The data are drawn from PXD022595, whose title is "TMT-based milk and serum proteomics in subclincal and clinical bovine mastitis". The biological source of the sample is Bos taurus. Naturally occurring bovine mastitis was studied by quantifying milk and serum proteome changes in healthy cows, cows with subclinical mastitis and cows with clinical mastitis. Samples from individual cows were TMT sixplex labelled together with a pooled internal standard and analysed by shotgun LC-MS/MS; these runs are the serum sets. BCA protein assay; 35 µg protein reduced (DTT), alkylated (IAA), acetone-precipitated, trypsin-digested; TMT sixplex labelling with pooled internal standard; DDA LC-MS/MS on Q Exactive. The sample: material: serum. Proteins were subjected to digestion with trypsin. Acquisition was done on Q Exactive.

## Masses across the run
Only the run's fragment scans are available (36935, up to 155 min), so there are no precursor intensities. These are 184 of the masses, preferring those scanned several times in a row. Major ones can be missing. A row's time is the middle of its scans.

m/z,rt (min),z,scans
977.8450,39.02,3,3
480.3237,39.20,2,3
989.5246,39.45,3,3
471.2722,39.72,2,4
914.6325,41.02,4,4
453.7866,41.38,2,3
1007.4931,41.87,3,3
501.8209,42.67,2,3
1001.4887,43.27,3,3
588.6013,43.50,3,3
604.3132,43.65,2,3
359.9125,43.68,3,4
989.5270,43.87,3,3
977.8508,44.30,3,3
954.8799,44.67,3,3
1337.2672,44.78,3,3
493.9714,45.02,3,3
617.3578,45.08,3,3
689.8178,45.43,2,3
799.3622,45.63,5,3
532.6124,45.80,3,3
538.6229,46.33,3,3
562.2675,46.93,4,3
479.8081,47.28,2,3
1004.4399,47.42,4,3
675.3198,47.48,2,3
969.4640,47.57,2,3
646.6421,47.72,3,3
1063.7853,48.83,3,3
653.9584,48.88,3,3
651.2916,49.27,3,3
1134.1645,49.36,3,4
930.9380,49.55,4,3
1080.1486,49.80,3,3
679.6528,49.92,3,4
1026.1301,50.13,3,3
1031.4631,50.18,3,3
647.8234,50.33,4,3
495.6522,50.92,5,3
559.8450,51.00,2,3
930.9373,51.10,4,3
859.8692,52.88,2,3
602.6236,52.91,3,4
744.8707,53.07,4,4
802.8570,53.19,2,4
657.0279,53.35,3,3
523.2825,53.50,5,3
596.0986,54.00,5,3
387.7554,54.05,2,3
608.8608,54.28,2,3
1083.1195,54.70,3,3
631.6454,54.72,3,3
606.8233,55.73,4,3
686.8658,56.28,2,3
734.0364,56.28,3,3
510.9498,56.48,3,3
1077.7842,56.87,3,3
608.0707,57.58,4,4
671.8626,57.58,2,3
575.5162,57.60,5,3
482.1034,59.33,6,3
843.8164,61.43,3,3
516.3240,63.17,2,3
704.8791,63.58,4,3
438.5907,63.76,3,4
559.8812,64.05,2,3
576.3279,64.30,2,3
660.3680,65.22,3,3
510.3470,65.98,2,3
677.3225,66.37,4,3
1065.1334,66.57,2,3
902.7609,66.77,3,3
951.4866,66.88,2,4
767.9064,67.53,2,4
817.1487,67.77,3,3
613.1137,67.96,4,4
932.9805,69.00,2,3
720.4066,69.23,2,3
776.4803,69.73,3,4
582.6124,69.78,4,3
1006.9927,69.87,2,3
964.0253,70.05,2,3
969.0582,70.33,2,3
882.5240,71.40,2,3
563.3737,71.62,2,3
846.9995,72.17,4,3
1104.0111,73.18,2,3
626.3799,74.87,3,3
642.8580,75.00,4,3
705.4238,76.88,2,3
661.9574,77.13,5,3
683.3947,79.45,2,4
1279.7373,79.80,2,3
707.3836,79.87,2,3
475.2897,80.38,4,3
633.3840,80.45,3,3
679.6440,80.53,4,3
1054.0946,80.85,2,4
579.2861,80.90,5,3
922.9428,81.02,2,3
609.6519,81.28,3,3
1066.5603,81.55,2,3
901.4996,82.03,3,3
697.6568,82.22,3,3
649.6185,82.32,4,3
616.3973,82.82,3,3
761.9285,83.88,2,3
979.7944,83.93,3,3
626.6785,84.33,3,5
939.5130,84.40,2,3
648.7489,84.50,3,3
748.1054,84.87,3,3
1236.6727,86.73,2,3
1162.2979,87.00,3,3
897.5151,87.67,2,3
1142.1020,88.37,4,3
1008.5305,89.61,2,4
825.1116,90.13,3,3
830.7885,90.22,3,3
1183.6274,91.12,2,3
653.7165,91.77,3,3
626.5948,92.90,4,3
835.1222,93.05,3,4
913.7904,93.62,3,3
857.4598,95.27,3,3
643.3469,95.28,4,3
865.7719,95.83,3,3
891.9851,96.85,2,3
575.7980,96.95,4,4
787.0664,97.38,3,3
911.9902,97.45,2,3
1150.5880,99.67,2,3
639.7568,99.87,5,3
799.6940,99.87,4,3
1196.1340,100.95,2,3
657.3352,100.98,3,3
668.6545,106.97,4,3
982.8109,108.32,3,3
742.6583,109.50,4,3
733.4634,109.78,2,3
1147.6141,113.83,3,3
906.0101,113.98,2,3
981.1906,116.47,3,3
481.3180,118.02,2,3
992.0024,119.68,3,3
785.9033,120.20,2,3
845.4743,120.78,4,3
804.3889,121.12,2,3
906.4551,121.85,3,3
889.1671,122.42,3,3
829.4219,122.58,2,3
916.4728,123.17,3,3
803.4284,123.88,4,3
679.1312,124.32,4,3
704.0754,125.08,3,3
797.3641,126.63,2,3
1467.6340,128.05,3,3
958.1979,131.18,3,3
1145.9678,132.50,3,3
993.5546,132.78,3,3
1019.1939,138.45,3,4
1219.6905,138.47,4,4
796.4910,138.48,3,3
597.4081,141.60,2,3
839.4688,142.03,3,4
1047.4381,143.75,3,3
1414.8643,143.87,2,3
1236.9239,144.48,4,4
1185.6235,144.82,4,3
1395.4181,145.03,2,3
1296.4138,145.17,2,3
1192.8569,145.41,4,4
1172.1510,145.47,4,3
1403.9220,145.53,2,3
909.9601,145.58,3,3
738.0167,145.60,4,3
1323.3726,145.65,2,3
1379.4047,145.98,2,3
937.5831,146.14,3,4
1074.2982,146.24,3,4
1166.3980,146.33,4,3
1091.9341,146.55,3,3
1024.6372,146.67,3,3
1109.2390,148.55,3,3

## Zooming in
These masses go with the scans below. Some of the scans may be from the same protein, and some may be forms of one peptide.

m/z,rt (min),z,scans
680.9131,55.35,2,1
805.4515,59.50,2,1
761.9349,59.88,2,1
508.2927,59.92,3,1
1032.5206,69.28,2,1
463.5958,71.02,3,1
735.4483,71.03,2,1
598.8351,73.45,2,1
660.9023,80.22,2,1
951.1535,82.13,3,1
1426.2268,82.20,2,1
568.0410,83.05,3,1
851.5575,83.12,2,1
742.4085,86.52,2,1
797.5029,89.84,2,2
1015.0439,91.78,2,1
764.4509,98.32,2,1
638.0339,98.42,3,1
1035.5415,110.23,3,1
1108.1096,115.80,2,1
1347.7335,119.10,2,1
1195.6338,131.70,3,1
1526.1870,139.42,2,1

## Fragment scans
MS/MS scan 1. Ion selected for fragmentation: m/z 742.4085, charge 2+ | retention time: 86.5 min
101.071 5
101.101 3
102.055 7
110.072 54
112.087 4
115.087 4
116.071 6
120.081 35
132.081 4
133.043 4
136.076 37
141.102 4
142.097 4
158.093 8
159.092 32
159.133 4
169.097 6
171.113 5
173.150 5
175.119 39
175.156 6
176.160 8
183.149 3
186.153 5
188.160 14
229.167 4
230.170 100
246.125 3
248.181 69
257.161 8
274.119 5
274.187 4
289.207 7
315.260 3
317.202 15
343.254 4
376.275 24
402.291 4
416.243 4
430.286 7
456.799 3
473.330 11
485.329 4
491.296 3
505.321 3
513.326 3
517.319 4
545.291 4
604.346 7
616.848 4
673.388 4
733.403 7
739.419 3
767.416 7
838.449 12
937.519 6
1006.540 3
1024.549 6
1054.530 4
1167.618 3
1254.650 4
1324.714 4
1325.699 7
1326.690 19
Ion assignments: 175.119 = y1; 274.187 = y2; 1054.530 = y9; 1167.618 = y10; 317.202 = b1; 430.286 = b2; 517.319 = b3; 604.346 = b4; 767.416 = b5; 838.449 = b6; 937.519 = b7; 1024.549 = b8; 158.093 = y1-17; 257.161 = y2-17; 1006.540 = b8-18; 289.207 = a1; 402.291 = a2; 739.419 = a5; 733.403 = precursor-18^2; 112.087 = immonium R-17; 136.076 = immonium Y; 159.092 = immonium W; 230.170 = whole tag
Hits:
1) (+229.16)-SLSSYAVSWVR 0.99
Protein: Ig-like domain-containing protein (LOC104968484, G3N188)

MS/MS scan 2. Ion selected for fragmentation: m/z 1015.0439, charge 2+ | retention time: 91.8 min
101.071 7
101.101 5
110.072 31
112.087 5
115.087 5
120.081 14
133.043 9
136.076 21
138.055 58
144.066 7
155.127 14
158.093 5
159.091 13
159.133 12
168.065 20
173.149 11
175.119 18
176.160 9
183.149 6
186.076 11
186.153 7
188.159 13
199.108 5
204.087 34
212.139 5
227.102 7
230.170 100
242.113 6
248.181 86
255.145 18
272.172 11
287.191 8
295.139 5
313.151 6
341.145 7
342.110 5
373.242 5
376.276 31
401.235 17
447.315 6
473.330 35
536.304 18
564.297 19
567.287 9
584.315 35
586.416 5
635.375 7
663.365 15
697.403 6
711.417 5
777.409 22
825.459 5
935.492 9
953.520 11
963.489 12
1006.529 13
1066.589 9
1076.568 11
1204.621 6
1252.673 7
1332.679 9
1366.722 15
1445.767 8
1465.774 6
Ion assignments: 175.119 = y1; 272.172 = y2; 584.315 = y6; 697.403 = y7; 825.459 = y8; 953.520 = y9; 1066.589 = y10; 1252.673 = y11; 1366.722 = y12; 1465.774 = y13; 287.191 = b1; 401.235 = b2; 564.297 = b3; 663.365 = b4; 777.409 = b5; 963.489 = b6; 1076.568 = b7; 1204.621 = b8; 1332.679 = b9; 1445.767 = b10; 158.093 = y1-17; 255.145 = y2-17; 567.287 = y6-17; 935.492 = y9-18; 373.242 = a2; 536.304 = a3; 635.375 = a4; 1006.529 = precursor-17^2; 242.113 = PGS internal; 313.151 = PGSA internal; 101.071 = immonium Q; 112.087 = immonium R-17; 136.076 = immonium Y; 159.091 = immonium W; 230.170 = whole tag
Hits:
1) (+229.16)-GNYVNWLQQIPGSAPR 0.75
2) another sequence or form 0.25

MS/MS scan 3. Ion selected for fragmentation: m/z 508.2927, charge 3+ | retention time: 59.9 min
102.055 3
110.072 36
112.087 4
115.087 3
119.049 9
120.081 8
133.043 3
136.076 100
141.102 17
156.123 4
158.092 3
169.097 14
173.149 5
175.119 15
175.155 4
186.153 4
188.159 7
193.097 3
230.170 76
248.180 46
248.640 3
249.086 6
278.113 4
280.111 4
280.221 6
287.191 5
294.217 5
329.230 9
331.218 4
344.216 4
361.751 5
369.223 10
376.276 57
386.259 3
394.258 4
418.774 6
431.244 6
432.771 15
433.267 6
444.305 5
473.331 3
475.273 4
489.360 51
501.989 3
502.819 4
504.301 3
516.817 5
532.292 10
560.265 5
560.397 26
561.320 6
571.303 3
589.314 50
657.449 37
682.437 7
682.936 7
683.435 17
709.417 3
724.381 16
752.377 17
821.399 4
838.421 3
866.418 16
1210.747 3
Ion assignments: 376.276 = y1; 489.360 = y2; 560.397 = y3; 657.449 = y4; 329.230 = y4^2; 287.191 = b1; 344.216 = b2; 431.244 = b3; 532.292 = b4; 589.314 = b5; 752.377 = b6; 866.418 = b7; 571.303 = b5-18; 504.301 = a4; 561.320 = a5; 724.381 = a6; 838.421 = a7; 141.102 = PA-28 internal; 169.097 = PA internal; 278.113 = YN internal; 136.076 = immonium Y; 230.170 = whole tag
Hits:
1) (+229.16)-GGSTGYNPALK(+229.16) 0.99
Protein: Ig-like domain-containing protein (LOC104968484, G3N188)

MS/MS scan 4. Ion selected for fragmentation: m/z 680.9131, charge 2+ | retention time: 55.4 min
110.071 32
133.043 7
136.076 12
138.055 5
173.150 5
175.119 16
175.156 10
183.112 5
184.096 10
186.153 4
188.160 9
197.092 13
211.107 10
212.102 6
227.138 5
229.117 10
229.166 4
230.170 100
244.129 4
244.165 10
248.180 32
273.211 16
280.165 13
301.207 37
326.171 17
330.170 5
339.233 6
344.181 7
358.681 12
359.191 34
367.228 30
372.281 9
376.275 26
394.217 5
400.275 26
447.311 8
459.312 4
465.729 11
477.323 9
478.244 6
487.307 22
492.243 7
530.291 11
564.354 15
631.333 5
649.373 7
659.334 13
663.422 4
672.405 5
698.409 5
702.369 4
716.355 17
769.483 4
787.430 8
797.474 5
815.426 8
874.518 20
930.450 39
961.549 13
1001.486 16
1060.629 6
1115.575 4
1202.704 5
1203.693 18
Ion assignments: 376.275 = y1; 477.323 = y2; 564.354 = y3; 663.422 = y4; 874.518 = y6; 961.549 = y7; 301.207 = b1; 400.275 = b2; 487.307 = b3; 698.409 = b5; 797.474 = b6; 273.211 = a1; 372.281 = a2; 459.312 = a3; 672.405 = precursor-17^2; 230.170 = whole tag
Hits:
1) (+229.16)-AVSPNVSTK(+229.16) 0.99
Protein: Peptidoglycan recognition protein 1 (PGLYRP2, E1BH94)

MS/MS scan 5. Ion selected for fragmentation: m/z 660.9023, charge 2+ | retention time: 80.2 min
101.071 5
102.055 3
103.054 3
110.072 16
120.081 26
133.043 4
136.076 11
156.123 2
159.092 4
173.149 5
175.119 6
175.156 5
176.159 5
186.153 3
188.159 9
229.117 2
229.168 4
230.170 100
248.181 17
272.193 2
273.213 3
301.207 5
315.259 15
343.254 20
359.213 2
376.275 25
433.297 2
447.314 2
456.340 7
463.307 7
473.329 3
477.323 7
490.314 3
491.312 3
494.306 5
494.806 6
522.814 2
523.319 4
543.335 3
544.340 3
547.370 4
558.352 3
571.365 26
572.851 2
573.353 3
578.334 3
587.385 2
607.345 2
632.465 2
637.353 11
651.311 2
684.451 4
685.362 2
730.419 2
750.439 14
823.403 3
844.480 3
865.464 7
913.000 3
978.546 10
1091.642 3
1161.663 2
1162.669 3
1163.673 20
Ion assignments: 376.275 = y1; 637.353 = y3; 750.439 = y4; 865.464 = y5; 978.546 = y6; 343.254 = b1; 456.340 = b2; 571.365 = b3; 684.451 = b4; 573.353 = y3-64; 315.259 = a1; 230.170 = whole tag
Hits:
1) (+229.16)-LLDLNM(+15.99)K(+229.16) 0.99
Protein: Integrator complex subunit 6 (INTS6, E1BF57)

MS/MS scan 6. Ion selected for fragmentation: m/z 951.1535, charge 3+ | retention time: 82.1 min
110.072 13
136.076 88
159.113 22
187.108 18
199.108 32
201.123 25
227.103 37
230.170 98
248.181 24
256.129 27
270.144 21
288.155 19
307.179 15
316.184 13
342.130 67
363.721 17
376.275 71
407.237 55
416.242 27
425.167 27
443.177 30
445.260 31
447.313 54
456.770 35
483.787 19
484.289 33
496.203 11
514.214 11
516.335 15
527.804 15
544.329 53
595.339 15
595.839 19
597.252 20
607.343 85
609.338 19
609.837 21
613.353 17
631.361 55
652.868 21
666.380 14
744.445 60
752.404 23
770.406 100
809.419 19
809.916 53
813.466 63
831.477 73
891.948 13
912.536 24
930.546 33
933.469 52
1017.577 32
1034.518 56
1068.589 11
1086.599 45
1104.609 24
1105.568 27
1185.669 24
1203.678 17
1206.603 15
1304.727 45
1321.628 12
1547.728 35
Ion assignments: 376.275 = y1; 447.313 = y2; 607.343 = y3; 770.406 = y4; 933.469 = y5; 1034.518 = y6; 1206.603 = y8; 1321.628 = y9; 1547.728 = y11; 445.260 = b2; 544.329 = b3; 631.361 = b4; 744.445 = b5; 831.477 = b6; 930.546 = b7; 1017.577 = b8; 1104.609 = b9; 1203.678 = b10; 1304.727 = b11; 613.353 = b4-18; 813.466 = b6-18; 912.536 = b7-18; 1086.599 = b9-18; 1185.669 = b10-18; 516.335 = a3; 159.113 = VS-28 internal; 187.108 = VS internal; 199.108 = TP internal; 201.123 = SL internal; 227.103 = PE internal; 270.144 = SLS-18 internal; 288.155 = SLS internal; 342.130 = PED internal; 443.177 = TPED internal; 514.214 = PEDTA internal; 136.076 = immonium Y; 230.170 = whole tag
Hits:
1) (+229.16)-SQVSLSVSSVTPEDTATYYC(+57.02)AK(+229.16) 0.99
Protein: Ig-like domain-containing protein (LOC104968484, G3N188)

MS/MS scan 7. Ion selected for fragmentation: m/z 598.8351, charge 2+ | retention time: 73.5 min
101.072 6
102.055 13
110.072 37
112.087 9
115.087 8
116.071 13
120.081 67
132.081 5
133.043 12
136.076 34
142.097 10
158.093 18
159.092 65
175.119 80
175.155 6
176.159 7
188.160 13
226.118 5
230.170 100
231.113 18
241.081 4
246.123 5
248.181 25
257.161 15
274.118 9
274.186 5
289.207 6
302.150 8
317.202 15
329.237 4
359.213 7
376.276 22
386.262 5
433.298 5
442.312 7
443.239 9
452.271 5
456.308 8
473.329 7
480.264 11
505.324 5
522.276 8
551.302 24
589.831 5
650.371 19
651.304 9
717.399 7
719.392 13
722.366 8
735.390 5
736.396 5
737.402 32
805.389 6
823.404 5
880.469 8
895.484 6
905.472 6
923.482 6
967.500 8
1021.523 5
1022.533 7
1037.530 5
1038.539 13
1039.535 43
Against scan 1, this peptide measures about 287.15 Da lighter. The peaks in common include that scan's b1, y1 and y2. Moved by the same mass: scan 1's b5 to 480.264 (b2 here), b6 to 551.302 (b3 here), b7 to 650.371 (b4 here), b8 to 737.402 (b5 here), y10 to 880.469 (y7 here).
Ion assignments: 175.119 = y1; 274.186 = y2; 717.399 = y6; 880.469 = y7; 317.202 = b1; 480.264 = b2; 551.302 = b3; 650.371 = b4; 737.402 = b5; 923.482 = b6; 158.093 = y1-17; 257.161 = y2-17; 443.239 = y3-17; 719.392 = b5-18; 905.472 = b6-18; 289.207 = a1; 452.271 = a2; 895.484 = a6; 589.831 = precursor-18^2; 246.123 = SW-28 internal; 274.118 = SW internal; 112.087 = immonium R-17; 136.076 = immonium Y; 159.092 = immonium W; 230.170 = whole tag
Hits:
1) (+229.16)-SYAVSWVR 0.99
Protein: Ig-like domain-containing protein (LOC104968484, G3N188)

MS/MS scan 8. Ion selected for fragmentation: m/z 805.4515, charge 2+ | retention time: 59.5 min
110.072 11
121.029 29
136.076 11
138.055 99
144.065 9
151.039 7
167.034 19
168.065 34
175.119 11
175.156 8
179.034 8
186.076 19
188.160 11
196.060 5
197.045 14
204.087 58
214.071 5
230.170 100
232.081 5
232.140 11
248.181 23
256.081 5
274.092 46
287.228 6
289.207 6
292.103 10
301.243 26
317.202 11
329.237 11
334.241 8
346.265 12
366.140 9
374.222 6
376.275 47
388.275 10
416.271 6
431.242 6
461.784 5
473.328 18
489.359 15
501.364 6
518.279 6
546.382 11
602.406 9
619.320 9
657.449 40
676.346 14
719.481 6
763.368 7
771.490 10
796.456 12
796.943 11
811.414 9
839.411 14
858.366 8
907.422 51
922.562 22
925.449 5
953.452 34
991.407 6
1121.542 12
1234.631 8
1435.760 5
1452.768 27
Against scan 3, the neutral mass is about 87.03 Da heavier. Shared peaks include that scan's y1, y2 and y4. Shifted by that mass: scan 3's b1 to 374.222 (b2 here), b2 to 431.242 (b3 here), b3 to 518.279 (b4 here), b4 to 619.320 (b5 here), b5 to 676.346 (b6 here).
Ion assignments: 376.275 = y1; 489.359 = y2; 657.449 = y4; 771.490 = y5; 317.202 = b1; 374.222 = b2; 431.242 = b3; 518.279 = b4; 619.320 = b5; 676.346 = b6; 839.411 = b7; 953.452 = b8; 1121.542 = b10; 1234.631 = b11; 289.207 = a1; 811.414 = a7; 796.943 = precursor-17^2; 136.076 = immonium Y; 230.170 = whole tag
Hits:
1) (+229.16)-SGGSTGYNPALK(+229.16) 0.99
Protein: Ig-like domain-containing protein (LOC104968484, G3N188)

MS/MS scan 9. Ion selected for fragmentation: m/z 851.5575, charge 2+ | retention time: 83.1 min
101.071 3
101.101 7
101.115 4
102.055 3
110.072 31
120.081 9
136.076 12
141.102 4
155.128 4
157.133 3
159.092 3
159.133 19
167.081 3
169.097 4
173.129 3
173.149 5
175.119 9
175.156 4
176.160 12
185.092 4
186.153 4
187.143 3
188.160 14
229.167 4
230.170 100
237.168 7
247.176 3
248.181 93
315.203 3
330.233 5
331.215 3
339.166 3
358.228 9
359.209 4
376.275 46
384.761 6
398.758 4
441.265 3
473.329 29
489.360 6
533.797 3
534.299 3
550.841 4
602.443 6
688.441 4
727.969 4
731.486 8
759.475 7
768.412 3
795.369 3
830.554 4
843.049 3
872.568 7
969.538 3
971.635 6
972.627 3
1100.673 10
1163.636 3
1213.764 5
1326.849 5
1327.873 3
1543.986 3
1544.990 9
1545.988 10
Ion assignments: 376.275 = y1; 489.360 = y2; 602.443 = y3; 731.486 = y4; 830.554 = y5; 872.568 = b4; 971.635 = b5; 1100.673 = b6; 550.841 = b6^2; 1213.764 = b7; 1326.849 = b8; 843.049 = precursor-17^2; 102.055 = immonium E; 230.170 = whole tag
Hits:
1) (+229.16)-VDAK(+229.16)VEIIK(+229.16) 0.98
Protein: Protein piccolo (PCLO, F1N415)

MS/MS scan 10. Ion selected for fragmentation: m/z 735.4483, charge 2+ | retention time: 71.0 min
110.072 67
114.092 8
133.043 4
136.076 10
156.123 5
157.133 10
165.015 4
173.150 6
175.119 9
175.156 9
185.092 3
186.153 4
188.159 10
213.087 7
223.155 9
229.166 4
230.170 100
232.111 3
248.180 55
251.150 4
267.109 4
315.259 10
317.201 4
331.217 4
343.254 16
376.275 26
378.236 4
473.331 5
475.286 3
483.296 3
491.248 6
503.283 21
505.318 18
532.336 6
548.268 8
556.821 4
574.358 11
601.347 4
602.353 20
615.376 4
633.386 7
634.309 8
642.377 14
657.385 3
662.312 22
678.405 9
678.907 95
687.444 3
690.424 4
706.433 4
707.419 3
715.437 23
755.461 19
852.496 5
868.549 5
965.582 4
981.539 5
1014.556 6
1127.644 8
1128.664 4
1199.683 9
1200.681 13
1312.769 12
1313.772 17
Ion assignments: 376.275 = y1; 505.318 = y2; 642.377 = y3; 755.461 = y4; 378.236 = y4^2; 556.821 = y7^2; 715.437 = b4; 965.582 = b6; 483.296 = b6^2; 687.444 = a4; 110.072 = immonium H; 230.170 = whole tag
Hits:
1) K(+229.16)NRSLHEK(+229.16) 0.60
2) another sequence or form 0.40
Protein: Carboxypeptidase B2 (CPB2, Q2KIG3), if the peptide is right

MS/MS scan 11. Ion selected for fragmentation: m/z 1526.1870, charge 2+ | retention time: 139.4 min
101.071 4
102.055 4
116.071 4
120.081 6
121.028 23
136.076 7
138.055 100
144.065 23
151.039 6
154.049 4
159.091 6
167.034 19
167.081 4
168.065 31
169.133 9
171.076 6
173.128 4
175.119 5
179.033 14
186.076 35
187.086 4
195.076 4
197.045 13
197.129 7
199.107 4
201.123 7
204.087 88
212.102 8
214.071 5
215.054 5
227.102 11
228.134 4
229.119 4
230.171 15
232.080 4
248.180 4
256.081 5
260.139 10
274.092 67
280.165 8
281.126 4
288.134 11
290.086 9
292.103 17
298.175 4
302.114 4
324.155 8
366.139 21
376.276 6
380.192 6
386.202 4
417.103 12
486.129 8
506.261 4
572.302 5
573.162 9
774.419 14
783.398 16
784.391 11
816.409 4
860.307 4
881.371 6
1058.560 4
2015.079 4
Ion assignments: no assignments
Hits: none found

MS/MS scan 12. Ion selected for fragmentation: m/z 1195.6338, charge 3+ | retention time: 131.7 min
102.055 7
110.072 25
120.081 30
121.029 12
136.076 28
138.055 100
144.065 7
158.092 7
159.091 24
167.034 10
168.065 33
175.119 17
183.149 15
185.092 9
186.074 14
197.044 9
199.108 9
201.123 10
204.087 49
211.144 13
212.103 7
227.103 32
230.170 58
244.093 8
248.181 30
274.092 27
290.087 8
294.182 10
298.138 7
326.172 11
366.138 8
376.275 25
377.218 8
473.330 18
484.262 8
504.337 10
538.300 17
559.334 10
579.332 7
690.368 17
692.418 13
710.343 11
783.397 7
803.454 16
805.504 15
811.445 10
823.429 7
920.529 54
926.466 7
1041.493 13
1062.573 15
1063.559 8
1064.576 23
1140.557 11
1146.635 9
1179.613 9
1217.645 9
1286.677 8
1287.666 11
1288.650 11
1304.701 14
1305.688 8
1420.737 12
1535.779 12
Ion assignments: 175.119 = y1; 538.300 = y4; 710.343 = y6; 823.429 = y7; 1064.576 = y10; 1179.613 = y11; 1420.737 = y14; 1535.779 = y15; 579.332 = b3; 692.418 = b4; 805.504 = b5; 920.529 = b6; 1146.635 = b8; 1217.645 = b9; 1304.701 = b10; 158.092 = y1-17; 1286.677 = b10-18; 244.093 = N(+0.98)GA internal; 298.138 = PEA internal; 326.172 = LDP internal; 102.055 = immonium E; 120.081 = immonium F; 136.076 = immonium Y; 230.170 = whole tag
Hits:
1) (+229.16)-TFTLLDPEASPLTTAFLN(+0.98)GALDGALLGDYLSR via the M+2 peak 0.90
Protein: Peptidoglycan recognition protein 1 (PGLYRP2, E1BH94)

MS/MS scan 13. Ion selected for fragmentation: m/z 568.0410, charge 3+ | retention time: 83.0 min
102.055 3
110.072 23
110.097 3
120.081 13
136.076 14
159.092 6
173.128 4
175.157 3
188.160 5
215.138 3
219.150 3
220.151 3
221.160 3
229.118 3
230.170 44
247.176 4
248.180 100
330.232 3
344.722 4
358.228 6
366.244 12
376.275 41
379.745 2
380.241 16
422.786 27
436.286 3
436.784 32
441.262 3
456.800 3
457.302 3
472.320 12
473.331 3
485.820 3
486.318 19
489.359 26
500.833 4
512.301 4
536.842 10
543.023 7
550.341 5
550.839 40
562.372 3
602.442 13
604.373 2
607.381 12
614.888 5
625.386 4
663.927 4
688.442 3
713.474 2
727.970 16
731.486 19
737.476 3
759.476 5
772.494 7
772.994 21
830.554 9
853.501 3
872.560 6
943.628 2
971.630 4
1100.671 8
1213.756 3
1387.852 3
Same neutral mass as scan 9, in a different charge state and at about the same time. Shared peaks include that scan's b6, b6^2, b7, y1, y2, y3, y4 and y5.
Ion assignments: 376.275 = y1; 489.359 = y2; 602.442 = y3; 731.486 = y4; 366.244 = y4^2; 830.554 = y5; 872.560 = b4; 436.784 = b4^2; 971.630 = b5; 486.318 = b5^2; 1100.671 = b6; 550.839 = b6^2; 1213.756 = b7; 607.381 = b7^2; 663.927 = b8^2; 713.474 = y4-18; 943.628 = a5; 102.055 = immonium E; 230.170 = whole tag
Hits:
1) (+229.16)-VDAK(+229.16)VEIIK(+229.16) 0.99
Protein: Protein piccolo (PCLO, F1N415)

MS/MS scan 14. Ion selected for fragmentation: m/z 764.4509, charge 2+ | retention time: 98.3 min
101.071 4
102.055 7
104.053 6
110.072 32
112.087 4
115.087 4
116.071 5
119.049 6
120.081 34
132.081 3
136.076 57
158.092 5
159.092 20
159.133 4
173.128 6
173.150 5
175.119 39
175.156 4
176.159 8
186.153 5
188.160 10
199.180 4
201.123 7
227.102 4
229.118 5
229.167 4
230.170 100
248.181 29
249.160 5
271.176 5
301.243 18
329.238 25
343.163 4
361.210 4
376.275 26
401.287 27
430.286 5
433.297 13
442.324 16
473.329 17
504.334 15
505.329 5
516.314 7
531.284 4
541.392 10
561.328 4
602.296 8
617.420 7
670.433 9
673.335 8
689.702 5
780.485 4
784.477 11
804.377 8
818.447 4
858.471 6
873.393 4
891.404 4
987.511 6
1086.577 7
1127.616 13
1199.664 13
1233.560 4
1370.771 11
Ion assignments: 175.119 = y1; 401.287 = y3; 516.314 = y4; 858.471 = y7; 987.511 = y8; 1086.577 = y9; 1199.664 = y10; 329.238 = b1; 442.324 = b2; 541.392 = b3; 670.433 = b4; 784.477 = b5; 1127.616 = b8; 158.092 = y1-17; 271.176 = y2-17; 301.243 = a1; 343.163 = VEN internal; 102.055 = immonium E; 112.087 = immonium R-17; 230.170 = whole tag
Hits:
1) (+229.16)-VLVENVEDLIR 0.99
Protein: Carboxypeptidase B2 (CPB2, Q2KIG3)

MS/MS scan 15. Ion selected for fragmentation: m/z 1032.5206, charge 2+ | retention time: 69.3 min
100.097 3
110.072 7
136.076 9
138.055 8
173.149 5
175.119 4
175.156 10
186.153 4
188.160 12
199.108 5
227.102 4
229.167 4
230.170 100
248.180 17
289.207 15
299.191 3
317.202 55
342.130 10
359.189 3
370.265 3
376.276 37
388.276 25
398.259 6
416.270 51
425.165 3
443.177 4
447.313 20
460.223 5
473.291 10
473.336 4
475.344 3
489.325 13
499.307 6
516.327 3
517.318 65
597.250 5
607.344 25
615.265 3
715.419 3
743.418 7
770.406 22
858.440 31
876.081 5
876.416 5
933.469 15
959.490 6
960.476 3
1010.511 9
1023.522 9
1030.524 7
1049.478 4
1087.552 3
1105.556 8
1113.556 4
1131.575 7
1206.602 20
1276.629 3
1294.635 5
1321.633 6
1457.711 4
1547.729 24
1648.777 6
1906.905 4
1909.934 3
Relative to scan 6, the neutral mass is about 787.41 Da lighter. The peaks in common include that scan's y1, y2, y3, y4, y5, y8, y9 and y11. Shifted by that mass: scan 6's b9 to 317.202 (b1 here), b10 to 416.270 (b2 here), b11 to 517.318 (b3 here).
Ion assignments: 376.276 = y1; 447.313 = y2; 607.344 = y3; 770.406 = y4; 933.469 = y5; 1105.556 = y7; 1206.602 = y8; 1321.633 = y9; 1547.729 = y11; 1648.777 = y12; 317.202 = b1; 416.270 = b2; 517.318 = b3; 743.418 = b5; 858.440 = b6; 959.490 = b7; 1030.524 = b8; 1131.575 = b9; 1294.635 = b10; 1457.711 = b11; 1087.552 = y7-18; 398.259 = b2-18; 499.307 = b3-18; 1113.556 = b9-18; 1276.629 = b10-18; 289.207 = a1; 388.276 = a2; 489.325 = a3; 715.419 = a5; 1023.522 = precursor-18^2; 199.108 = TP internal; 227.102 = PE internal; 342.130 = PED internal; 443.177 = TPED internal; 615.265 = PEDTAT internal; 136.076 = immonium Y; 230.170 = whole tag
Hits:
1) (+229.16)-SVTPEDTATYYC(+57.02)AK(+229.16) 0.99
Protein: Ig-like domain-containing protein (LOC104968484, G3N188)

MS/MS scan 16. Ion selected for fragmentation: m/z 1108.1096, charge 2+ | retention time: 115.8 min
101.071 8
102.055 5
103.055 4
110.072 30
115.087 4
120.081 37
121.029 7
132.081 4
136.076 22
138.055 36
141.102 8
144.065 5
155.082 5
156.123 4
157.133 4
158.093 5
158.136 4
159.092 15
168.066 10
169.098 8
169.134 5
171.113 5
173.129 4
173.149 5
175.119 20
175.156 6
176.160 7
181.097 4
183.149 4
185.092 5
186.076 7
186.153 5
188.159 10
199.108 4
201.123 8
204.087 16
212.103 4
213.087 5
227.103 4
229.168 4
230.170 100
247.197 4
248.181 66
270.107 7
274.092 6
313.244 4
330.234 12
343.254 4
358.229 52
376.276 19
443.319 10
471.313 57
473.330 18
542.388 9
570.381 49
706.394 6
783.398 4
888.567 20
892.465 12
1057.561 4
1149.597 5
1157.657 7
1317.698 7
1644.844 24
Ion assignments: 175.119 = y1; 888.567 = y7; 1317.698 = y11; 1644.844 = y14; 358.229 = b1; 471.313 = b2; 570.381 = b3; 1057.561 = b7; 158.093 = y1-17; 330.234 = a1; 443.319 = a2; 542.388 = a3; 270.107 = PGD internal; 101.071 = immonium Q; 102.055 = immonium E; 120.081 = immonium F; 230.170 = whole tag
Hits:
1) (+229.16)-QLVPTEC(+57.02)PGDLLFNLLR via the M+1 peak 0.80
2) another sequence or form 0.20
Protein: Peptidoglycan recognition protein 1 (PGLYRP2, E1BH94), if the peptide is right

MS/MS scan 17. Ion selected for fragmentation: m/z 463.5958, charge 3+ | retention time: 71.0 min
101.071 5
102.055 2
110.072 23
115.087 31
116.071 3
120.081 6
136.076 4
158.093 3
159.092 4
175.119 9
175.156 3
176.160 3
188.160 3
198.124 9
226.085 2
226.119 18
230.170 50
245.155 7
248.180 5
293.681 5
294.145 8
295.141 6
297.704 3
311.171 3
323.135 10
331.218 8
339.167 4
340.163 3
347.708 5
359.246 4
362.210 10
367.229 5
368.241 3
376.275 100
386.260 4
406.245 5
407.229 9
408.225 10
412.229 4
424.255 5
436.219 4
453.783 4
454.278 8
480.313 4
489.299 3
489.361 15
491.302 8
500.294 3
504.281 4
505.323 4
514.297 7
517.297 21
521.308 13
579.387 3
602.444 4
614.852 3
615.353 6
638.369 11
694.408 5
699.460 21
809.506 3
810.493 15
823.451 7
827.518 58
Ion assignments: 376.275 = y1; 491.302 = y2; 638.369 = y3; 331.218 = b1; 517.297 = b2; 359.246 = y1-17; 489.299 = a2; 110.072 = immonium H; 120.081 = immonium F; 159.092 = immonium W; 230.170 = whole tag
Hits:
1) (+229.16)-TWPHFDK(+229.16) 0.95
Protein: Peptidoglycan recognition protein 1 (PGLYRP2, E1BH94)

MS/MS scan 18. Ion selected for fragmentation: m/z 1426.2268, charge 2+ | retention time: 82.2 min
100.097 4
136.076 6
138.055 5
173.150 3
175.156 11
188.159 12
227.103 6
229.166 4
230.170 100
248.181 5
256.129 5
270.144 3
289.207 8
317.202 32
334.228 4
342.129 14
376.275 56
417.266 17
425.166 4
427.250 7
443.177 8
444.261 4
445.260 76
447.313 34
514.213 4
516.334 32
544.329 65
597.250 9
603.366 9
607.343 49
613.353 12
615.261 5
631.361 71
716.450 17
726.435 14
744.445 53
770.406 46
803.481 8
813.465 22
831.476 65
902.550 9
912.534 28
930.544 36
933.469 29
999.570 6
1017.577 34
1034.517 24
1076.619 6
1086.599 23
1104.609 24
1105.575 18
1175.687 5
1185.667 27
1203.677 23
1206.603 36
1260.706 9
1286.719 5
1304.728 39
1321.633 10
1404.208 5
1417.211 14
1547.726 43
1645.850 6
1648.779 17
The same neutral mass as scan 6, in a different charge state and at about the same time. Shared peaks include scan 6's y2, y3, y4, y5, y6, y8, y9 and y11.
Ion assignments: 376.275 = y1; 447.313 = y2; 607.343 = y3; 770.406 = y4; 933.469 = y5; 1034.517 = y6; 1206.603 = y8; 1321.633 = y9; 1547.726 = y11; 1648.779 = y12; 317.202 = b1; 445.260 = b2; 544.329 = b3; 631.361 = b4; 744.445 = b5; 831.476 = b6; 930.544 = b7; 1017.577 = b8; 1104.609 = b9; 1203.677 = b10; 1304.728 = b11; 1645.850 = b14; 427.250 = b2-18; 613.353 = b4-18; 726.435 = b5-18; 813.465 = b6-18; 912.534 = b7-18; 999.570 = b8-18; 1086.599 = b9-18; 1185.667 = b10-18; 1286.719 = b11-18; 289.207 = a1; 417.266 = a2; 516.334 = a3; 603.366 = a4; 716.450 = a5; 803.481 = a6; 902.550 = a7; 1076.619 = a9; 1175.687 = a10; 1417.211 = precursor-18^2; 227.103 = PE internal; 342.129 = PED internal; 443.177 = TPED internal; 514.213 = PEDTA internal; 615.261 = PEDTAT internal; 136.076 = immonium Y; 230.170 = whole tag
Hits:
1) (+229.16)-SQVSLSVSSVTPEDTATYYC(+57.02)AK(+229.16) 0.99
Protein: Ig-like domain-containing protein (LOC104968484, G3N188)

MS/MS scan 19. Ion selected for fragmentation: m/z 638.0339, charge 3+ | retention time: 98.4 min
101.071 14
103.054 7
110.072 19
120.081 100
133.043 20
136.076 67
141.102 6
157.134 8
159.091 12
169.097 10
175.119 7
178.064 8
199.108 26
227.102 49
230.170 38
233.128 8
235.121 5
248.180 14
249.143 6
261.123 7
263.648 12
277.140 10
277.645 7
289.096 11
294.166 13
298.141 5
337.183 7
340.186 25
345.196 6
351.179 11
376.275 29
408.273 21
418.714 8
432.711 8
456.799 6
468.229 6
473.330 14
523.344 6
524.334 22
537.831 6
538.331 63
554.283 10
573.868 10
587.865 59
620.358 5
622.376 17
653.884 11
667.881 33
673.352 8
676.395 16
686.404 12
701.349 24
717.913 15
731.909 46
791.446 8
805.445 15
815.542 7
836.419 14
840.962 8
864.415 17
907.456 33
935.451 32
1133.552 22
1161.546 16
Ion assignments: 345.196 = b1; 815.542 = b3; 408.273 = b3^2; 456.799 = b4^2; 538.331 = b5^2; 587.865 = b6^2; 667.881 = b7^2; 731.909 = b8^2; 805.445 = b9^2; 840.962 = b10^2; 101.071 = immonium Q; 120.081 = immonium F; 133.043 = immonium C(cam); 136.076 = immonium Y; 230.170 = whole tag
Hits:
1) (+229.16)-DK(+229.16)LPYVC(+57.02)QFAIV via the M+1 peak 0.99
Protein: Tetranectin (CLEC3B, Q2KIS7)

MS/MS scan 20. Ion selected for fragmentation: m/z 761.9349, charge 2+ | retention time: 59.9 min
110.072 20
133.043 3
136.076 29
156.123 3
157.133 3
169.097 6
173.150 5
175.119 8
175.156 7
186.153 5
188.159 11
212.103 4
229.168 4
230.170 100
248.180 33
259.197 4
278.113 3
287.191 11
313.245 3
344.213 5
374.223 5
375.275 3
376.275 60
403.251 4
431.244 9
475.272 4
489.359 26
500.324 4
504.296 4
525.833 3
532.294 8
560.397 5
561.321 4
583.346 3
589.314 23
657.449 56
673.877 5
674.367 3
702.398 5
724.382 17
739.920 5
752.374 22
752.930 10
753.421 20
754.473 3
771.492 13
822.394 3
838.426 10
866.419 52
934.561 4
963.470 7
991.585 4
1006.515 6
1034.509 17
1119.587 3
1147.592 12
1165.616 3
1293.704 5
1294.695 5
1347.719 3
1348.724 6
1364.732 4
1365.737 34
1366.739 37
Same neutral mass as scan 3, in a different charge state and at about the same time. Recurring here: scan 3's b4, b5, b6, b7, y1, y2, y3 and y4.
Ion assignments: 376.275 = y1; 489.359 = y2; 560.397 = y3; 657.449 = y4; 771.492 = y5; 934.561 = y6; 991.585 = y7; 287.191 = b1; 344.213 = b2; 431.244 = b3; 532.294 = b4; 589.314 = b5; 752.374 = b6; 866.419 = b7; 963.470 = b8; 1034.509 = b9; 1147.592 = b10; 259.197 = a1; 403.251 = a3; 504.296 = a4; 561.321 = a5; 724.382 = a6; 838.426 = a7; 1006.515 = a9; 752.930 = precursor-18^2; 753.421 = precursor-17^2; 169.097 = PA internal; 212.103 = NP internal; 278.113 = YN internal; 136.076 = immonium Y; 230.170 = whole tag
Hits:
1) (+229.16)-GGSTGYNPALK(+229.16) 0.99
Protein: Ig-like domain-containing protein (LOC104968484, G3N188)

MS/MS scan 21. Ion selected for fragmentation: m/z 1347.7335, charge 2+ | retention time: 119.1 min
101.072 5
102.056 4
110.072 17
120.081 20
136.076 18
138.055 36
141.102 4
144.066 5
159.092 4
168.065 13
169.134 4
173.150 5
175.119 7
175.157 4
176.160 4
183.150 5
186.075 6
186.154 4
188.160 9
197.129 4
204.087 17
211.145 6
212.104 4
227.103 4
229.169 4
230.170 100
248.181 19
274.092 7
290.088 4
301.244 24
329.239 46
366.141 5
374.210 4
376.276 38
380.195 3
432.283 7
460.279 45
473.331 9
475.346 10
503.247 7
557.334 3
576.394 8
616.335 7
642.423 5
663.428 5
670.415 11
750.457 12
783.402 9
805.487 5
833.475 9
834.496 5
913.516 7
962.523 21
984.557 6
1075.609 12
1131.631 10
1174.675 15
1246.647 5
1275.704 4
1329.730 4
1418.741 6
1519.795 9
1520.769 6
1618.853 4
Ion assignments: 376.276 = y1; 475.346 = y2; 576.394 = y3; 663.428 = y4; 750.457 = y5; 913.516 = y6; 984.557 = y7; 1131.631 = y8; 1246.647 = y9; 1418.741 = y11; 1519.795 = y12; 1618.853 = y13; 329.239 = b1; 460.279 = b2; 557.334 = b3; 670.415 = b4; 833.475 = b5; 962.523 = b6; 1075.609 = b7; 1174.675 = b8; 301.244 = a1; 432.283 = a2; 642.423 = a4; 805.487 = a5; 183.150 = PL-28 internal; 211.145 = PL internal; 374.210 = PLY internal; 503.247 = PLYE internal; 616.335 = PLYEL internal; 102.056 = immonium E; 120.081 = immonium F; 136.076 = immonium Y; 230.170 = whole tag
Hits:
1) (+229.16)-VMPLYELVTATDFAYSSTVK(+229.16) via the M+1 peak 0.99
Protein: Complement component C8 beta chain (C8B, A0AAA9TJ14)

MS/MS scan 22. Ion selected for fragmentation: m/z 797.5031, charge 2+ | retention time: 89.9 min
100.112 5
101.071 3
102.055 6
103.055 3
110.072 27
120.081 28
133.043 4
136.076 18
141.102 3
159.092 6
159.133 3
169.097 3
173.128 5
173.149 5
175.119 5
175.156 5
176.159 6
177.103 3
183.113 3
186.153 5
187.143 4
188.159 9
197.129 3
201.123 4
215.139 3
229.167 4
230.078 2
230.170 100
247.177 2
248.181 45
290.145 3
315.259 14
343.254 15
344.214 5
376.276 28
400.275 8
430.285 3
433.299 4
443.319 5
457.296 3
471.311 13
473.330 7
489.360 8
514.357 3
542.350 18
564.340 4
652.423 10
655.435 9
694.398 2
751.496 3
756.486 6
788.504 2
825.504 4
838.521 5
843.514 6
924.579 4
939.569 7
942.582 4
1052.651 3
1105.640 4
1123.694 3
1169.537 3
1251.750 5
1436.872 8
Ion assignments: 376.276 = y1; 489.360 = y2; 652.423 = y3; 751.496 = y4; 838.521 = y5; 939.569 = y6; 1052.651 = y7; 1123.694 = y8; 1251.750 = y10; 343.254 = b1; 400.275 = b2; 471.311 = b3; 542.350 = b4; 655.435 = b5; 756.486 = b6; 843.514 = b7; 942.582 = b8; 1105.640 = b9; 825.504 = b7-18; 924.579 = b8-18; 315.259 = a1; 443.319 = a3; 514.357 = a4; 788.504 = precursor-18^2; 136.076 = immonium Y; 230.170 = whole tag
Hits:
1) (+229.16)-IGAAITSVYLK(+229.16) 0.99
Protein: Complement component C8 beta chain (C8B, A0AAA9TJ14)

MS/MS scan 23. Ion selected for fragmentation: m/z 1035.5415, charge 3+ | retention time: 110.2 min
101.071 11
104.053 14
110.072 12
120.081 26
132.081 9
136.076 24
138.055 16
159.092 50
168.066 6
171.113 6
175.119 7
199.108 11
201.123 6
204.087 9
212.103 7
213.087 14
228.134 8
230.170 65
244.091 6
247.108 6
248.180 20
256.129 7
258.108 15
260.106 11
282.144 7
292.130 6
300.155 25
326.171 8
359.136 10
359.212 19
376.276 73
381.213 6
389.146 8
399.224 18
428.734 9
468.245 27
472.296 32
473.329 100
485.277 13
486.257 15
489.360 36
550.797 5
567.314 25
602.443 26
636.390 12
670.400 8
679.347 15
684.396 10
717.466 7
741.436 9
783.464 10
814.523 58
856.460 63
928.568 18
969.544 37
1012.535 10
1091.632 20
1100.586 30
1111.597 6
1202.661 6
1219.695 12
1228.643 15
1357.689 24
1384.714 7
Ion assignments: 376.276 = y1; 489.360 = y2; 602.443 = y3; 717.466 = y4; 814.523 = y5; 928.568 = y6; 1091.632 = y7; 1219.695 = y8; 359.212 = b1; 472.296 = b2; 670.400 = b4; 741.436 = b5; 856.460 = b6; 969.544 = b7; 1100.586 = b8; 1228.643 = b9; 1357.689 = b10; 1202.661 = y8-17; 171.113 = AV internal; 199.108 = PT internal; 212.103 = NP internal; 213.087 = PD internal; 228.134 = VQ internal; 244.091 = GDA internal; 258.108 = QE internal; 260.106 = MQ internal; 292.130 = QY internal; 300.155 = ADL internal; 326.171 = PDI internal; 359.136 = WGD internal; 389.146 = MQE internal; 101.071 = immonium Q; 104.053 = immonium M; 136.076 = immonium Y; 159.092 = immonium W; 230.170 = whole tag
Hits:
1) (+229.16)-ELPTADLMQEWGDAVQYNPDIIK(+229.16) 0.99
Protein: Complement component C8 beta chain (C8B, A0AAA9TJ14)

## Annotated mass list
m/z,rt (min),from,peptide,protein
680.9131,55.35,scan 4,(+229.16)-AVSPNVSTK(+229.16),PGLYRP2
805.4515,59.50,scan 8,(+229.16)-SGGSTGYNPALK(+229.16),Ig-like domain-containing protein (G3N188)
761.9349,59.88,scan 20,(+229.16)-GGSTGYNPALK(+229.16),Ig-like domain-containing protein (G3N188)
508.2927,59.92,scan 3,(+229.16)-GGSTGYNPALK(+229.16),Ig-like domain-containing protein (G3N188)
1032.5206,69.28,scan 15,(+229.16)-SVTPEDTATYYC(+57.02)AK(+229.16),Ig-like domain-containing protein (G3N188)
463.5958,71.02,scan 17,(+229.16)-TWPHFDK(+229.16),PGLYRP2
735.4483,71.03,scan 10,K(+229.16)NRSLHEK(+229.16) (uncertain),"CPB2, if the peptide is right"
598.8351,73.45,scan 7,(+229.16)-SYAVSWVR,Ig-like domain-containing protein (G3N188)
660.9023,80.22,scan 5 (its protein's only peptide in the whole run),(+229.16)-LLDLNM(+15.99)K(+229.16),INTS6 (rests on one peptide)
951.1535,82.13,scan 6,(+229.16)-SQVSLSVSSVTPEDTATYYC(+57.02)AK(+229.16),Ig-like domain-containing protein (G3N188)
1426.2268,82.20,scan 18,(+229.16)-SQVSLSVSSVTPEDTATYYC(+57.02)AK(+229.16),Ig-like domain-containing protein (G3N188)
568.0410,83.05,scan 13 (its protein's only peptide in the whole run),(+229.16)-VDAK(+229.16)VEIIK(+229.16),PCLO (rests on one peptide)
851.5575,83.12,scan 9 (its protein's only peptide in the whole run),(+229.16)-VDAK(+229.16)VEIIK(+229.16),PCLO (rests on one peptide)
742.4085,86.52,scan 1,(+229.16)-SLSSYAVSWVR,Ig-like domain-containing protein (G3N188)
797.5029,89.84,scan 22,(+229.16)-IGAAITSVYLK(+229.16),C8B
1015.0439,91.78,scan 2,(+229.16)-GNYVNWLQQIPGSAPR (uncertain),-
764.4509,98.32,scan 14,(+229.16)-VLVENVEDLIR,CPB2
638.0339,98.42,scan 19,(+229.16)-DK(+229.16)LPYVC(+57.02)QFAIV via the M+1 peak,CLEC3B
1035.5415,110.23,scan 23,(+229.16)-ELPTADLMQEWGDAVQYNPDIIK(+229.16),C8B
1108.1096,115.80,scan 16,(+229.16)-QLVPTEC(+57.02)PGDLLFNLLR via the M+1 peak (uncertain),"PGLYRP2, if the peptide is right"
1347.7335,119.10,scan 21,(+229.16)-VMPLYELVTATDFAYSSTVK(+229.16) via the M+1 peak,C8B
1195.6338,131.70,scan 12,(+229.16)-TFTLLDPEASPLTTAFLN(+0.98)GALDGALLGDYLSR via the M+2 peak,PGLYRP2
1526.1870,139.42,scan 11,no label,-

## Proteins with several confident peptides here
- Scans 1, 3, 6, 7, 8, 15, 18 and 20: 6 peptides of Ig-like domain-containing protein (LOC104968484, G3N188). These scans cover residues 47-57, 72-83 and 95-116 of its 216 residues.
- Scans 4, 12 and 17: 3 peptides of Peptidoglycan recognition protein 1 (PGLYRP2, E1BH94). These scans cover residues 189-197, 272-303 and 556-562 of its 591 residues. Scan 16 may belong here too.
- Scans 21, 22 and 23: 3 peptides of Complement component C8 beta chain (C8B, A0AAA9TJ14). These scans cover residues 385-395, 442-464 and 467-486 of its 590 residues.